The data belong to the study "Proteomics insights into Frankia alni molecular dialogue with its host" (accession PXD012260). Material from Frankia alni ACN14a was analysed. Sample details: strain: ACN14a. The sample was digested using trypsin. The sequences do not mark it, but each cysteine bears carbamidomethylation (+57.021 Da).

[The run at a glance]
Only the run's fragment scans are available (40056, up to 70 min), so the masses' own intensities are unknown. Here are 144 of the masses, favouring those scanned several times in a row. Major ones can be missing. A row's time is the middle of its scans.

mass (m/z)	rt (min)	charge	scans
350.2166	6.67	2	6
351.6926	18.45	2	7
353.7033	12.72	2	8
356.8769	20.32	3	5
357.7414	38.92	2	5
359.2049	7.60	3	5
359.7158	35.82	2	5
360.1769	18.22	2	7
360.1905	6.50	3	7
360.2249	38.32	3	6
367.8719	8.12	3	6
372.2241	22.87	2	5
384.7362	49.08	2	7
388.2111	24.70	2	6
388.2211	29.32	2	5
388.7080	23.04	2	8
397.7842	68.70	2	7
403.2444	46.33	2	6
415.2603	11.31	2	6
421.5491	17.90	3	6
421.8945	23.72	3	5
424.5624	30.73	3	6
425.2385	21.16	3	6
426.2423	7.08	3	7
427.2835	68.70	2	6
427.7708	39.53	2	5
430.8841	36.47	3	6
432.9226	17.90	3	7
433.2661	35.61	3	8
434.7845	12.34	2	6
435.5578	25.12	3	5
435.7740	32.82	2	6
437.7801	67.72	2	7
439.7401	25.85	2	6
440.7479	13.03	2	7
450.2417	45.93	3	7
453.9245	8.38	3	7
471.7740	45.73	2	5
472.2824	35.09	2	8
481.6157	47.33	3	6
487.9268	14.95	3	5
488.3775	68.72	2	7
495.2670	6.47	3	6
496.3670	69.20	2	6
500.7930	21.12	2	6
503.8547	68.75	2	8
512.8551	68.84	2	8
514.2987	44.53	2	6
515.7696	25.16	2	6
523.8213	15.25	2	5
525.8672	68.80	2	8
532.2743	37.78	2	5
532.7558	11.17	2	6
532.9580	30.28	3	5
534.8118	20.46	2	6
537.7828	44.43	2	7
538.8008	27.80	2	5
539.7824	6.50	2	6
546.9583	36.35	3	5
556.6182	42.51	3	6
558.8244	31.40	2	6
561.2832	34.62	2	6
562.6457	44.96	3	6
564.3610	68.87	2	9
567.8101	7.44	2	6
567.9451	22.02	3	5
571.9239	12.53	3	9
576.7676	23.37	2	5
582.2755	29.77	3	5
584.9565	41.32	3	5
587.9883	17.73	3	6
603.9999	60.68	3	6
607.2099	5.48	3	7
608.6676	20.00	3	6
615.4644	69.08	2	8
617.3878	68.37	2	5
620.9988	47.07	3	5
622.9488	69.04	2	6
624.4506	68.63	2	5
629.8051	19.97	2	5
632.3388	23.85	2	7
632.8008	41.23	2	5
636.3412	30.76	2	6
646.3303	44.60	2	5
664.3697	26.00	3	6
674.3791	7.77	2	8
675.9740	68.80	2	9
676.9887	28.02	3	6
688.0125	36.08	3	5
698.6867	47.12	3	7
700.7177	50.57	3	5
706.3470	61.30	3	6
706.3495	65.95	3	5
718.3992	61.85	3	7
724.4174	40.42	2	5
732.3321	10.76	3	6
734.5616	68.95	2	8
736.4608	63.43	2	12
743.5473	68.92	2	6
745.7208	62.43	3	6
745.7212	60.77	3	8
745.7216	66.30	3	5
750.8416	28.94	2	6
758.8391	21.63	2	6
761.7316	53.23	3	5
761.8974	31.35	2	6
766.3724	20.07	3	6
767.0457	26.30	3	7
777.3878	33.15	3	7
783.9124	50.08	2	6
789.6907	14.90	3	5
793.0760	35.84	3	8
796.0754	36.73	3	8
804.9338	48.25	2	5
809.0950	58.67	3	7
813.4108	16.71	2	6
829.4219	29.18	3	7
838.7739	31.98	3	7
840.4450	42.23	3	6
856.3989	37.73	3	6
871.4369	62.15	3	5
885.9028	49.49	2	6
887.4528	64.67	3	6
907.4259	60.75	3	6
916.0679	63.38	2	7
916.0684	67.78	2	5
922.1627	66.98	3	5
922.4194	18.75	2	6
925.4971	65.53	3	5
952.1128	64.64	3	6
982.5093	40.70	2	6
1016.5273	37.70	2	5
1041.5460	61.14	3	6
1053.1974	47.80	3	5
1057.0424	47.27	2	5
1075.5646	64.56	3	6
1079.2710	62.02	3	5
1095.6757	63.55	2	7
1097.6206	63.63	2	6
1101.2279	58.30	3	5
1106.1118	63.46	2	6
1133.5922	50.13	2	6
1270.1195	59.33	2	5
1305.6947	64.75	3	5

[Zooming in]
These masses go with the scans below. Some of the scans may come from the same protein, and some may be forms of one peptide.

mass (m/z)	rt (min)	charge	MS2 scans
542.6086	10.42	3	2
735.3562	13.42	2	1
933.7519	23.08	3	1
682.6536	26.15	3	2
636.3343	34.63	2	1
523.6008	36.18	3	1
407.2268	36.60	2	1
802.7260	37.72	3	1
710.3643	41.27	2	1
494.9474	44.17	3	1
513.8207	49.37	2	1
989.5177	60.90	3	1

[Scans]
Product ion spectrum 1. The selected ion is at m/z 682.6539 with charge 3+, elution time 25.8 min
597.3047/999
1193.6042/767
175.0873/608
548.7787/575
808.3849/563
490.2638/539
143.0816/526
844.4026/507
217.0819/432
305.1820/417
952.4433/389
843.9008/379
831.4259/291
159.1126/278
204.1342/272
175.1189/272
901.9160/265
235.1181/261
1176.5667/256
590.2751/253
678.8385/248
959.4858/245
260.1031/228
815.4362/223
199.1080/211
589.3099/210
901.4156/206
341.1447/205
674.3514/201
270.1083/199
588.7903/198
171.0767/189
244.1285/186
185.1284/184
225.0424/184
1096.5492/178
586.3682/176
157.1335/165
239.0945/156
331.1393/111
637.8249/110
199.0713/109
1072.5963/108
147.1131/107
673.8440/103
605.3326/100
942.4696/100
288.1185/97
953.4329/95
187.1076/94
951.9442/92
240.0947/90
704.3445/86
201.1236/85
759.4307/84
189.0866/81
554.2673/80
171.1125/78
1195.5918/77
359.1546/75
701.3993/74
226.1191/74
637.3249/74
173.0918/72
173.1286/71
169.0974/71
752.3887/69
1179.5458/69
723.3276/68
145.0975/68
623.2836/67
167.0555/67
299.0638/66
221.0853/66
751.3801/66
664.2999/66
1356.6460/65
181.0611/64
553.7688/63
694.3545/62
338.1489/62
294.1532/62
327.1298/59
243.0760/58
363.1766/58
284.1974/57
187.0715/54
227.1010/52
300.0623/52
Peak labels: no ion series assigned
Candidate peptides: no confident match

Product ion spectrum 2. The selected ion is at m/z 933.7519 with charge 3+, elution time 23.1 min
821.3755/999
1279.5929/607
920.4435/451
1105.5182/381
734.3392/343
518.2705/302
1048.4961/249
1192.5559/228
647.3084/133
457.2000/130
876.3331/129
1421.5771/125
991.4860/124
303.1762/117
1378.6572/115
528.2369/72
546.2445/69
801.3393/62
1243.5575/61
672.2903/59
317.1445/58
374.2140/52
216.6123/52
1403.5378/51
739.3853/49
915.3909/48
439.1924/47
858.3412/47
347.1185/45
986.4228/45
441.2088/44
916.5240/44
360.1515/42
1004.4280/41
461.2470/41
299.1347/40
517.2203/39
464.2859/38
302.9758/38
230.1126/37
Peak labels:
- y3+, 303.1762
- y4+, 374.2140
- y5+, 461.2470
- y6+, 518.2705
- y7+, 647.3084
- y8+, 734.3392
- y9+, 821.3755
- y10+, 920.4435
- y11+, 991.4860
- y12+, 1048.4961
- y13+, 1105.5182
- y14+, 1192.5559
- y15+, 1279.5929
- y16+, 1378.6572
- b3+, 230.1126
- b4+, 317.1445
- b7+, 546.2445
- b13+, 1004.4280
- b18+, 1421.5771
- b4-H2O+, 299.1347
- b6-H2O+, 457.2000
- b7-H2O+, 528.2369
- b9-H2O+, 672.2903
- b10-H2O+, 801.3393
- b12-H2O+, 915.3909
- b13-H2O+, 986.4228
- int(SSGD), 347.1185
Candidate peptides:
1. SAASSAAGSEGGASSGDAVSSGGAVSSEGSAGAR (90%)
From: Thioredoxin-like fold domain-containing protein (FRAAL1524, Q0RQJ4)

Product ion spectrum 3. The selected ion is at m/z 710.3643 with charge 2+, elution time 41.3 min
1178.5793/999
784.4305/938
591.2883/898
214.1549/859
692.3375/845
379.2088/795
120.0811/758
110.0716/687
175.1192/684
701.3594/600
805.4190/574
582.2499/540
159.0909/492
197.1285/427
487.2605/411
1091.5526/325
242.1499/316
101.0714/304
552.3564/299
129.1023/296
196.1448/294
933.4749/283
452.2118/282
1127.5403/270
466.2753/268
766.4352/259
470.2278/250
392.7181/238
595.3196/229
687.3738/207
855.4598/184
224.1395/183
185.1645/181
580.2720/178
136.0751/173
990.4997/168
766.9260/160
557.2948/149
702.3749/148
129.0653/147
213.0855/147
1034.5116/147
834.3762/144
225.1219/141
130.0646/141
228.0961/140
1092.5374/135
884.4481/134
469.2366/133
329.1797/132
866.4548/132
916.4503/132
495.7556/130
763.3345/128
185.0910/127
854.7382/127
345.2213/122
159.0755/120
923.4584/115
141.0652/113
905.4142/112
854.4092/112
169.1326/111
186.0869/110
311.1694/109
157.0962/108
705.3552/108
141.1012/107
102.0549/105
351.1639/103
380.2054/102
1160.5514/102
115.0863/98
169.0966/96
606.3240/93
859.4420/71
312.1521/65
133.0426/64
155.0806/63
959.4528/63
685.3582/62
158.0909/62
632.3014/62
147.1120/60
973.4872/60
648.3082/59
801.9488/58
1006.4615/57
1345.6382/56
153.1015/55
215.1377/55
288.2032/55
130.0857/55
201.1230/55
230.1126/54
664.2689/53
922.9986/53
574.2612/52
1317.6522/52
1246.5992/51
Peak labels:
- y1+, 175.1192
- y3+, 379.2088
- y5+, 591.2883
- y6+, 692.3375
- y7+, 805.4190
- y8+, 933.4749
- y10+, 1091.5526
- y11+, 1178.5793
- b2+, 242.1499
- b3+, 329.1797
- y1-NH3+, 158.0909
- y5-NH3+, 574.2612
- y8-NH3+, 916.4503
- b2-H2O+, 224.1395
- b2-NH3+, 225.1219
- b3-H2O+, 311.1694
- b3-NH3+, 312.1521
- b5-H2O+, 469.2366
- b5-NH3+, 470.2278
- a1+, 101.0714
- a2+, 214.1549
- precursor-H2O++, 701.3594
- int(GT-H2O), 141.0652
- int(GT), 159.0755
- int(PD-CO), 185.0910
- int(LT-H2O), 197.1285
- int(LS), 201.1230
- int(PD), 213.0855
- int(LT), 215.1377
- int(TQ), 230.1126
- imm(F), 120.0811
Candidate peptides:
1. QLSGTQLTPDGFR (99%)
From: Thioredoxin-like fold domain-containing protein (FRAAL1524, Q0RQJ4)

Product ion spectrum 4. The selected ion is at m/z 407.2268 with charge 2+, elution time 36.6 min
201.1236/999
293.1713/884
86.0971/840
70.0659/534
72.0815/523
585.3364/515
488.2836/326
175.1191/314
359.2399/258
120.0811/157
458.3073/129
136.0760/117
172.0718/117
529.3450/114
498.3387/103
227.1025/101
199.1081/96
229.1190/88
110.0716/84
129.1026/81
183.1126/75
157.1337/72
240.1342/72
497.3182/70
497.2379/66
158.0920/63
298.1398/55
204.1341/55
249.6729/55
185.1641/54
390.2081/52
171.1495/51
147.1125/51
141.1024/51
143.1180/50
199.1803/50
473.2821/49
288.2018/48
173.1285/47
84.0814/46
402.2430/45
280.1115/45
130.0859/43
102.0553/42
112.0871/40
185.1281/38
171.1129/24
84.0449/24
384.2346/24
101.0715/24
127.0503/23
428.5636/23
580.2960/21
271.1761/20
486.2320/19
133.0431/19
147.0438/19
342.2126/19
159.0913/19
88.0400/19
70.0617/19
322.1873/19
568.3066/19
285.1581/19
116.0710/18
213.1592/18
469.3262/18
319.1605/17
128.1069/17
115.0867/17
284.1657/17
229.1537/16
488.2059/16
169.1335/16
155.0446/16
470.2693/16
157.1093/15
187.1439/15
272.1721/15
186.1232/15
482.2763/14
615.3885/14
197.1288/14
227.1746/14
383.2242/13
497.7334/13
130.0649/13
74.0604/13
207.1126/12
Peak labels:
- y1+, 175.1191
- y2+, 288.2018
- y3+, 359.2399
- y4+, 488.2836
- y5+, 585.3364
- y5++, 293.1713
- b2+, 229.1190
- y1-H2O+, 157.1093
- y1-NH3+, 158.0920
- y2-NH3+, 271.1761
- y3-NH3+, 342.2126
- y4-H2O+, 470.2693
- y5-NH3+, 568.3066
- y5-H2O++, 284.1657
- a1+, 88.0400
- a2+, 201.1236
- int(AL-CO), 157.1337
- int(AL), 185.1281
- int(PE-CO), 199.1081
- int(PE), 227.1025
- int(PEA), 298.1398
- imm(P), 70.0659
- imm(E-H2O), 84.0449
- imm(L/I), 86.0971
- imm(E), 102.0553
- imm(R-NH3), 112.0871
Candidate peptides:
1. DLPEALR (80%)
2. DLPEAIR (15%)
From: Aminoglycoside phosphotransferase domain-containing protein (FRAAL1332, Q0RR31)

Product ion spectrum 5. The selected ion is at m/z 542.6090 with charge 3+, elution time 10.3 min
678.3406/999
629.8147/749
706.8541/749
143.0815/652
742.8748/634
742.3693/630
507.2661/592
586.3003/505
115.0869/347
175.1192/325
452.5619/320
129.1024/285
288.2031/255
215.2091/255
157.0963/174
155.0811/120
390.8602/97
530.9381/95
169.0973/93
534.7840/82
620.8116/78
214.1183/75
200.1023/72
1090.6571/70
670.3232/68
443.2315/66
Peak labels:
- y1+, 175.1192
- y10++, 443.2315
- y12++, 507.2661
- y14++, 586.3003
- y15++, 629.8147
- y16++, 678.3406
- y17++, 706.8541
- y18++, 742.3693
- b2+, 143.0815
- b3+, 214.1183
- b9+, 670.3232
- y15-H2O++, 620.8116
- a2+, 115.0869
- int(GP), 155.0811
- int(PA), 169.0973
- int(AAG), 200.1023
- y18++ M+1, 742.8748
Candidate peptides:
1. AAAGPSSAGAAGGGSGPARR (90%)
From: Thioredoxin-like fold domain-containing protein (FRAAL1524, Q0RQJ4)

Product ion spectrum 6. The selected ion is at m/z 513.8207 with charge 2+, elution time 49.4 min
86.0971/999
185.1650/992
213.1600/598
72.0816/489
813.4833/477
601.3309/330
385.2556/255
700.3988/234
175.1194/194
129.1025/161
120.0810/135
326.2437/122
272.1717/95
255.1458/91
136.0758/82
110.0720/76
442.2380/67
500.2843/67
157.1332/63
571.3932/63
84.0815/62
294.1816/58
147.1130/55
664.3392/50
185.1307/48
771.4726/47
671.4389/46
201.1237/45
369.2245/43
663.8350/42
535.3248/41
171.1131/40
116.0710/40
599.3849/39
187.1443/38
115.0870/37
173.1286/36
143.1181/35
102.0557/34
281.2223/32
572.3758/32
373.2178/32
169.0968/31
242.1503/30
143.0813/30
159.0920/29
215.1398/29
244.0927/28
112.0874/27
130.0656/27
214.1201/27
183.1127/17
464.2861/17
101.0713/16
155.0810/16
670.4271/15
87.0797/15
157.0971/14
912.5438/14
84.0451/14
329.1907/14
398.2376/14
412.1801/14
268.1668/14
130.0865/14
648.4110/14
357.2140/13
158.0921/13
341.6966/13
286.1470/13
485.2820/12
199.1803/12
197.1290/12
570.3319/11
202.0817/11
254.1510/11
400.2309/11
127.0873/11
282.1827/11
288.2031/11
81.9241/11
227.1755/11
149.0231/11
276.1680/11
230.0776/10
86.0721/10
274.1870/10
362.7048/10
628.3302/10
Peak labels:
- y1+, 175.1194
- y2+, 272.1717
- y3+, 385.2556
- y4+, 500.2843
- y5+, 601.3309
- y6+, 700.3988
- y7+, 813.4833
- y8+, 912.5438
- b2+, 213.1600
- b3+, 326.2437
- y1-NH3+, 158.0921
- y2-NH3+, 255.1458
- y6-H2O++, 341.6966
- y7-H2O++, 398.2376
- a2+, 185.1650
- int(VT-CO), 173.1286
- int(VT-H2O), 183.1127
- int(VT), 201.1237
- imm(V), 72.0816
- imm(L/I), 86.0971
- imm(R-NH3), 112.0874
Candidate peptides:
1. LVLVTDLPR selected as M+1 (90%)
From: Uncharacterized protein (FRAAL4880, Q0RG68)
Probably mixed in: AALTALLPTR, 2+, precursor 513.82. Ions: b2+ 143.0813, y2+ 276.1680, b4+ 357.2140, y3+ 373.2178, y5+ 599.3849, y6+ 670.4271, y7+ 771.4726

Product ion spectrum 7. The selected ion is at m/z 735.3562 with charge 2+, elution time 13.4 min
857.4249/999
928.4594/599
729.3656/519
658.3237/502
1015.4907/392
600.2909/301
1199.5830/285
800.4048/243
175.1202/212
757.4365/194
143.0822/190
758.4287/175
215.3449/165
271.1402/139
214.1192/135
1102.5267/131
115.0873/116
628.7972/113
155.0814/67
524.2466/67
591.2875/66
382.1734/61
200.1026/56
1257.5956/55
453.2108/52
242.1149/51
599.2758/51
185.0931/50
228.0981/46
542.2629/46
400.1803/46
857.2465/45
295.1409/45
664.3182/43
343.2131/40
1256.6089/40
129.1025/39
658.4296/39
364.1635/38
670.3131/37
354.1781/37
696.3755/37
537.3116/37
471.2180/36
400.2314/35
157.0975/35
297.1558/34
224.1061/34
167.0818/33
Against scan 5, the neutral mass is about 156.11 Da lighter. The peaks in common include that scan's b2+, b3+, b9+ and y1+. Moved by the same mass, divided by the ion's charge: scan 5's y16++ to 600.2909 (y15++ here), y17++ to 628.7972 (y16++ here), y18++ to 664.3182 (y17++ here).
Peak labels:
- y1+, 175.1202
- y3+, 343.2131
- y4+, 400.2314
- y8+, 658.3237
- y9+, 729.3656
- y10+, 800.4048
- y11+, 857.4249
- y12+, 928.4594
- y13+, 1015.4907
- y14+, 1102.5267
- y15+, 1199.5830
- y15++, 600.2909
- y16+, 1256.6089
- y16++, 628.7972
- y17++, 664.3182
- b2+, 143.0822
- b3+, 214.1192
- b4+, 271.1402
- b7+, 542.2629
- b9+, 670.3131
- y15-H2O++, 591.2875
- b7-H2O+, 524.2466
- a2+, 115.0873
- int(GP), 155.0814
- int(PS-CO), 157.0975
- int(PS-H2O), 167.0818
- int(PS), 185.0931
- int(AAG), 200.1026
- int(GPS), 242.1149
- int(AAGP), 297.1558
- int(PSSAGA), 471.2180
Candidate peptides:
1. AAAGPSSAGAAGGGSGPAR (99%)
From: Thioredoxin-like fold domain-containing protein (FRAAL1524, Q0RQJ4)

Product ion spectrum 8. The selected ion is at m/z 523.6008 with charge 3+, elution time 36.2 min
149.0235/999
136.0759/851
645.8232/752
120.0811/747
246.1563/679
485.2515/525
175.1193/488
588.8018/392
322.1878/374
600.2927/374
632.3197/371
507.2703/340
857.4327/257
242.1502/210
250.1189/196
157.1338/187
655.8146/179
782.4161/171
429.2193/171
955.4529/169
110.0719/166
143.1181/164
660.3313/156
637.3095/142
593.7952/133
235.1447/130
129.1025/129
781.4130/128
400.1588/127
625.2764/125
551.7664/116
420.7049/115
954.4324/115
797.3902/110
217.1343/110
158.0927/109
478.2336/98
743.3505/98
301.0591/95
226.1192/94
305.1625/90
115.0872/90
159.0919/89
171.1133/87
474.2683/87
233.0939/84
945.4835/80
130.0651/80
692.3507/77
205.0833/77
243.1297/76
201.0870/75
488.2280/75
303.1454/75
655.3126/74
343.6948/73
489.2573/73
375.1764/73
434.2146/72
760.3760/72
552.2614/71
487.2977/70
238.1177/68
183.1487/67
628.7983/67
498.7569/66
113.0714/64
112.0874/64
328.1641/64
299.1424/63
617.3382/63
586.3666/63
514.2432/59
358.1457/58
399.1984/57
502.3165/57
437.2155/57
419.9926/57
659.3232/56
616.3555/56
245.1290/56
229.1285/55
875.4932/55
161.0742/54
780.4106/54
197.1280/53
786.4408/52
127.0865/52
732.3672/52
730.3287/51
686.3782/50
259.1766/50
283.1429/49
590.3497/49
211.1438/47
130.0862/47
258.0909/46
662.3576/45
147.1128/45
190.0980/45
Peak labels:
- y1+, 175.1193
- y2+, 246.1563
- y4+, 474.2683
- y6+, 660.3313
- y7+, 797.3902
- y7++, 399.1984
- y9+, 955.4529
- y9++, 478.2336
- y10++, 551.7664
- y11++, 600.2927
- b3+, 242.1502
- y1-NH3+, 158.0927
- y2-NH3+, 229.1285
- y12-H2O++, 655.3126
- y12-NH3++, 655.8146
- int(HADL), 437.2155
- imm(H), 110.0719
- imm(R-NH3), 112.0874
- imm(F), 120.0811
Candidate peptides:
1. AGIQPFGTHADLDAR (99%)
From: Aminoglycoside phosphotransferase domain-containing protein (FRAAL1332, Q0RR31)

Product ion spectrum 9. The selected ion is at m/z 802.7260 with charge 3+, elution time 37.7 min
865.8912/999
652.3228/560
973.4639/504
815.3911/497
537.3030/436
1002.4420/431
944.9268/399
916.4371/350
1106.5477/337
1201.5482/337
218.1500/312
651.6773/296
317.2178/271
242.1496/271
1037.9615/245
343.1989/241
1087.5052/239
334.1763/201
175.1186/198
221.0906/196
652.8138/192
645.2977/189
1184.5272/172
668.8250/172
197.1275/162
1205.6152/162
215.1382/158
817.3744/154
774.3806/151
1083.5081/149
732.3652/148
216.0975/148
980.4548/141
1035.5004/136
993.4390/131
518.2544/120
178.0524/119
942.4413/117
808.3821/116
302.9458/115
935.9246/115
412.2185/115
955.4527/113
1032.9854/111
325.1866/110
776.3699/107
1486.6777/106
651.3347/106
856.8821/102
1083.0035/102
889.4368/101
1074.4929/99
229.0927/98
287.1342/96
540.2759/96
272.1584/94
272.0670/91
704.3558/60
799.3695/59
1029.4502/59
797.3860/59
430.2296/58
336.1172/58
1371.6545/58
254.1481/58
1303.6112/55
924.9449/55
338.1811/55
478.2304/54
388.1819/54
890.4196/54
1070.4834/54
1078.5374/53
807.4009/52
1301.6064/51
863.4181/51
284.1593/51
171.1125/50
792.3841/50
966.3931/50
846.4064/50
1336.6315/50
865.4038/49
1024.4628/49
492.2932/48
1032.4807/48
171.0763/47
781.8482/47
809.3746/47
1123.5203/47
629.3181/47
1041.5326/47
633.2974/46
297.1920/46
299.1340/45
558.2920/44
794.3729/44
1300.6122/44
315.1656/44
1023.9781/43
Peak labels:
- y2+, 218.1500
- y3+, 317.2178
- y5+, 537.3030
- y6+, 652.3228
- y7+, 815.3911
- y8+, 916.4371
- y9+, 973.4639
- y10+, 1087.5052
- y11+, 1201.5482
- y12+, 1300.6122
- y13+, 1371.6545
- y14+, 1486.6777
- y16++, 889.4368
- y17++, 924.9449
- y19++, 1032.4807
- y20++, 1083.0035
- b3+, 242.1496
- b4+, 343.1989
- b5+, 430.2296
- b6+, 558.2920
- b7+, 629.3181
- b8+, 792.3841
- b10+, 1035.5004
- b10++, 518.2544
- b11+, 1106.5477
- b12+, 1205.6152
- y7-H2O+, 797.3860
- y9-H2O+, 955.4527
- y9-H2O++, 478.2304
- y10-NH3+, 1070.4834
- y11-NH3+, 1184.5272
- y15-NH3++, 799.3695
- y18-NH3++, 980.4548
- y19-NH3++, 1023.9781
- y20-NH3++, 1074.4929
- b4-H2O+, 325.1866
- b5-H2O+, 412.2185
- b6-H2O+, 540.2759
- b8-H2O+, 774.3806
- b13-H2O++, 651.3347
- int(GL), 171.1125
- int(LT-H2O), 197.1275
- int(LT), 215.1382
- int(SQ), 216.0975
- int(GY), 221.0906
- int(NN), 229.0927
- int(GLT-H2O), 254.1481
- int(GLT), 272.1584
- int(SQA), 287.1342
- int(KDA), 315.1656
- int(YVA), 334.1763
- int(YDG), 336.1172
- int(TSQA), 388.1819
- y19++ M+1, 1032.9854
- y20++ M+1, 1083.5081
- y12+ M+1, 1301.6064
Candidate peptides:
1. AGLTSQAYKDAVNNGTYDGYVAK (99%)
From: Thioredoxin-like fold domain-containing protein (FRAAL1524, Q0RQJ4)

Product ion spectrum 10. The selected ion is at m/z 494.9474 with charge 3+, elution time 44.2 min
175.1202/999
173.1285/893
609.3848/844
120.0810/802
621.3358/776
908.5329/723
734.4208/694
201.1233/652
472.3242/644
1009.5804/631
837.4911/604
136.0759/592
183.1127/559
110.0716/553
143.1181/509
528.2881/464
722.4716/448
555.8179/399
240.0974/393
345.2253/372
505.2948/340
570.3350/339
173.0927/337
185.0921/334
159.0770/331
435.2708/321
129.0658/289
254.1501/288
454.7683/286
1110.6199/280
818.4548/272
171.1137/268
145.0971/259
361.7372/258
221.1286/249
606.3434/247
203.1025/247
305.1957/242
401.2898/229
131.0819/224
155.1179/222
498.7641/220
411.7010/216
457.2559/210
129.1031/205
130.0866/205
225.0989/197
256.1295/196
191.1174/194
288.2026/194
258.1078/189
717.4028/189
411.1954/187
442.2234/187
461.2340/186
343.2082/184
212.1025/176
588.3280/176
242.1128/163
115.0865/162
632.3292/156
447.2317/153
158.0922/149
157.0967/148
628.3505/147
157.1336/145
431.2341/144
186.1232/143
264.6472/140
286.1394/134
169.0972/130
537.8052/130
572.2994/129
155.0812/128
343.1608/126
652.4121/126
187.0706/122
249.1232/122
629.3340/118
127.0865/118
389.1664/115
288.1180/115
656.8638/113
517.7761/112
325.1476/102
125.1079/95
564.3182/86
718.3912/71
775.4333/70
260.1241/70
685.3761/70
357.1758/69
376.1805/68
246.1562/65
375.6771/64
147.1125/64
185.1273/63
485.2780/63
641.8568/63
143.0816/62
Peak labels:
- y1+, 175.1202
- y2+, 288.2026
- y3+, 401.2898
- y4+, 472.3242
- y5+, 609.3848
- y5++, 305.1957
- y6+, 722.4716
- y6++, 361.7372
- y7+, 837.4911
- y8+, 908.5329
- y8++, 454.7683
- y9+, 1009.5804
- y9++, 505.2948
- y10+, 1110.6199
- y10++, 555.8179
- y11++, 606.3434
- y12++, 641.8568
- y13++, 685.3761
- b2+, 201.1233
- y1-NH3+, 158.0922
- b2-H2O+, 183.1127
- b3-H2O+, 254.1501
- a2+, 173.1285
- int(SA-CO), 131.0819
- int(AT-CO), 145.0971
- int(AT-H2O), 155.0812
- int(AL-CO), 157.1336
- int(SA), 159.0770
- int(AT), 173.0927
- int(TT-H2O), 185.0921
- int(AL), 185.1273
- int(AD), 187.0706
- int(TT), 203.1025
- int(SAT-H2O), 242.1128
- int(SAT), 260.1241
- int(TAD), 288.1180
- int(TTAD), 389.1664
- int(IHAL), 435.2708
- imm(H), 110.0716
Candidate peptides:
1. LSATTTADIHALLR (99%)
From: Aminoglycoside phosphotransferase domain-containing protein (FRAAL1332, Q0RR31)
Probably mixed in: GITFLNPAR, 2+, precursor 494.78. Ions: b2+ 171.1137, y2+ 246.1562, y3+ 343.2082, y4+ 457.2559, y5+ 570.3350, y6+ 717.4028, y7+ 818.4548

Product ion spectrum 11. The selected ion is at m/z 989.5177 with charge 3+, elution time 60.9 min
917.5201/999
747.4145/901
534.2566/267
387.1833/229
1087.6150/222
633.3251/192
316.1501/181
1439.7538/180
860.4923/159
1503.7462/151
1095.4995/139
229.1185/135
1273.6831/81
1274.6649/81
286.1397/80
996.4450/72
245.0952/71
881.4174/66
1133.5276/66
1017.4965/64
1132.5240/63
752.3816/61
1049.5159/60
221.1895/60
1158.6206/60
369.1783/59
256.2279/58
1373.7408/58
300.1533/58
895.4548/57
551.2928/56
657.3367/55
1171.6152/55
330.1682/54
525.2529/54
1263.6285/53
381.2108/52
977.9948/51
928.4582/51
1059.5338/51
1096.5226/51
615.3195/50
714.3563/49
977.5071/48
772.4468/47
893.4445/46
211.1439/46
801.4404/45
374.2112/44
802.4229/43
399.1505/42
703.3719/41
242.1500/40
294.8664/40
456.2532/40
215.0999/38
Peak labels:
- y5+, 551.2928
- y7+, 747.4145
- y7++, 374.2112
- y8+, 860.4923
- y9+, 917.5201
- y11+, 1087.6150
- y13+, 1273.6831
- b3+, 316.1501
- b4+, 387.1833
- b5+, 534.2566
- b6+, 633.3251
- b4-H2O+, 369.1783
- b6-H2O+, 615.3195
- b11-H2O+, 1132.5240
- int(LP), 211.1439
- int(DL), 229.1185
- int(AVA), 242.1500
- int(VDA), 286.1397
- int(DLA), 300.1533
- int(LTD), 330.1682
- b11-H2O+ M+1, 1133.5276
Candidate peptides:
1. SDLAFVDDSSILTDIVDAVAGLPVFGTAR selected as M+2 (90%)
From: Aminoglycoside phosphotransferase domain-containing protein (FRAAL1332, Q0RR31)

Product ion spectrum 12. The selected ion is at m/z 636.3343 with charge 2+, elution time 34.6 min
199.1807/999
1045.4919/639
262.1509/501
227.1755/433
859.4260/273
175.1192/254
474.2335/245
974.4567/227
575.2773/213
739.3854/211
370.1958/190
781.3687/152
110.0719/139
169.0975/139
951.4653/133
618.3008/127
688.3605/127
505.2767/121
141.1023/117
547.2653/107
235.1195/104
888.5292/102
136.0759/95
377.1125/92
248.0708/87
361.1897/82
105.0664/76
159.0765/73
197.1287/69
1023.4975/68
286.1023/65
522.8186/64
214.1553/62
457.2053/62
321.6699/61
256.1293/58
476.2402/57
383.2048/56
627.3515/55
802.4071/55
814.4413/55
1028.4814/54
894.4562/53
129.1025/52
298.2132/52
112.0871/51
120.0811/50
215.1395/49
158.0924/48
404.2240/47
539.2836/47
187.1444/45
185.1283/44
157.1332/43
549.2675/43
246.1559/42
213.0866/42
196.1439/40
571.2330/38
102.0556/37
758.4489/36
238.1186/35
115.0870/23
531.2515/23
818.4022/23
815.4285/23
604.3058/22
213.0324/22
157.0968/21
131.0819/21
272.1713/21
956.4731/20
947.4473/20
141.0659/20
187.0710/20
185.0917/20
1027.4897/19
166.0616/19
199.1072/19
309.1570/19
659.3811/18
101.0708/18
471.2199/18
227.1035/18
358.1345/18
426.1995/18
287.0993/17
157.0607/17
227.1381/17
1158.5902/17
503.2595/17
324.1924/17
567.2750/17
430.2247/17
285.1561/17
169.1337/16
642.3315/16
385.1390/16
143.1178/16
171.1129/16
Peak labels:
- y1+, 175.1192
- y2+, 262.1509
- y4+, 474.2335
- y5+, 575.2773
- y6+, 688.3605
- y7+, 802.4071
- y8+, 859.4260
- y9+, 974.4567
- y10+, 1045.4919
- b2+, 227.1755
- b3+, 298.2132
- y1-NH3+, 158.0924
- y4-NH3+, 457.2053
- y10-H2O+, 1027.4897
- b6-NH3+, 567.2750
- a2+, 199.1807
- int(IA-CO), 157.1332
- int(AD-CO), 159.0765
- int(TP-CO), 171.1129
- int(PD-CO), 185.0917
- int(IA), 185.1283
- int(AD), 187.0710
- int(LT-CO), 187.1444
- int(LT-H2O), 197.1287
- int(TP), 199.1072
- int(PD), 213.0866
- int(LT), 215.1395
- int(GNL), 285.1561
- int(DGN), 287.0993
- int(ADGN), 358.1345
- imm(R-NH3), 112.0871
Candidate peptides:
1. LIADGNLTPDSR (99%)
From: Aminoglycoside phosphotransferase domain-containing protein (FRAAL1332, Q0RR31)

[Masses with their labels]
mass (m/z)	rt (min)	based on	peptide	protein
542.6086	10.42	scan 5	AAAGPSSAGAAGGGSGPARR	Thioredoxin-like fold domain-containing protein (Q0RQJ4)
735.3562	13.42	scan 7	AAAGPSSAGAAGGGSGPAR	Thioredoxin-like fold domain-containing protein (Q0RQJ4)
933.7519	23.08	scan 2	SAASSAAGSEGGASSGDAVSSGGAVSSEGSAGAR	Thioredoxin-like fold domain-containing protein (Q0RQJ4)
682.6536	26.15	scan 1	no label	-
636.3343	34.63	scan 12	LIADGNLTPDSR	Aminoglycoside phosphotransferase domain-containing protein (Q0RR31)
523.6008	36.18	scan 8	AGIQPFGTHADLDAR	Aminoglycoside phosphotransferase domain-containing protein (Q0RR31)
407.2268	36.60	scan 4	DLPEALR (I or L uncertain)	Aminoglycoside phosphotransferase domain-containing protein (Q0RR31)
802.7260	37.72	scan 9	AGLTSQAYKDAVNNGTYDGYVAK	Thioredoxin-like fold domain-containing protein (Q0RQJ4)
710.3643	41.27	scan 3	QLSGTQLTPDGFR	Thioredoxin-like fold domain-containing protein (Q0RQJ4)
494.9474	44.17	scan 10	LSATTTADIHALLR	Aminoglycoside phosphotransferase domain-containing protein (Q0RR31)
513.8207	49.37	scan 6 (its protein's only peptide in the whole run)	LVLVTDLPR selected as M+1	Uncharacterized protein (Q0RG68) (rests on one peptide)
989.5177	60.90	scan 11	SDLAFVDDSSILTDIVDAVAGLPVFGTAR selected as M+2	Aminoglycoside phosphotransferase domain-containing protein (Q0RR31)

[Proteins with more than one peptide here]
- Scans 2, 3, 5, 7 and 9: 5 peptides of Thioredoxin-like fold domain-containing protein (FRAAL1524, Q0RQJ4). These scans cover residues 30-63, 70-89, 264-286 and 308-320 of its 327 residues.
- Scans 4, 8, 10, 11 and 12: 5 peptides of Aminoglycoside phosphotransferase domain-containing protein (FRAAL1332, Q0RR31). These scans cover residues 122-150, 409-422, 498-504, 799-813 and 1108-1119 of its 1160 residues.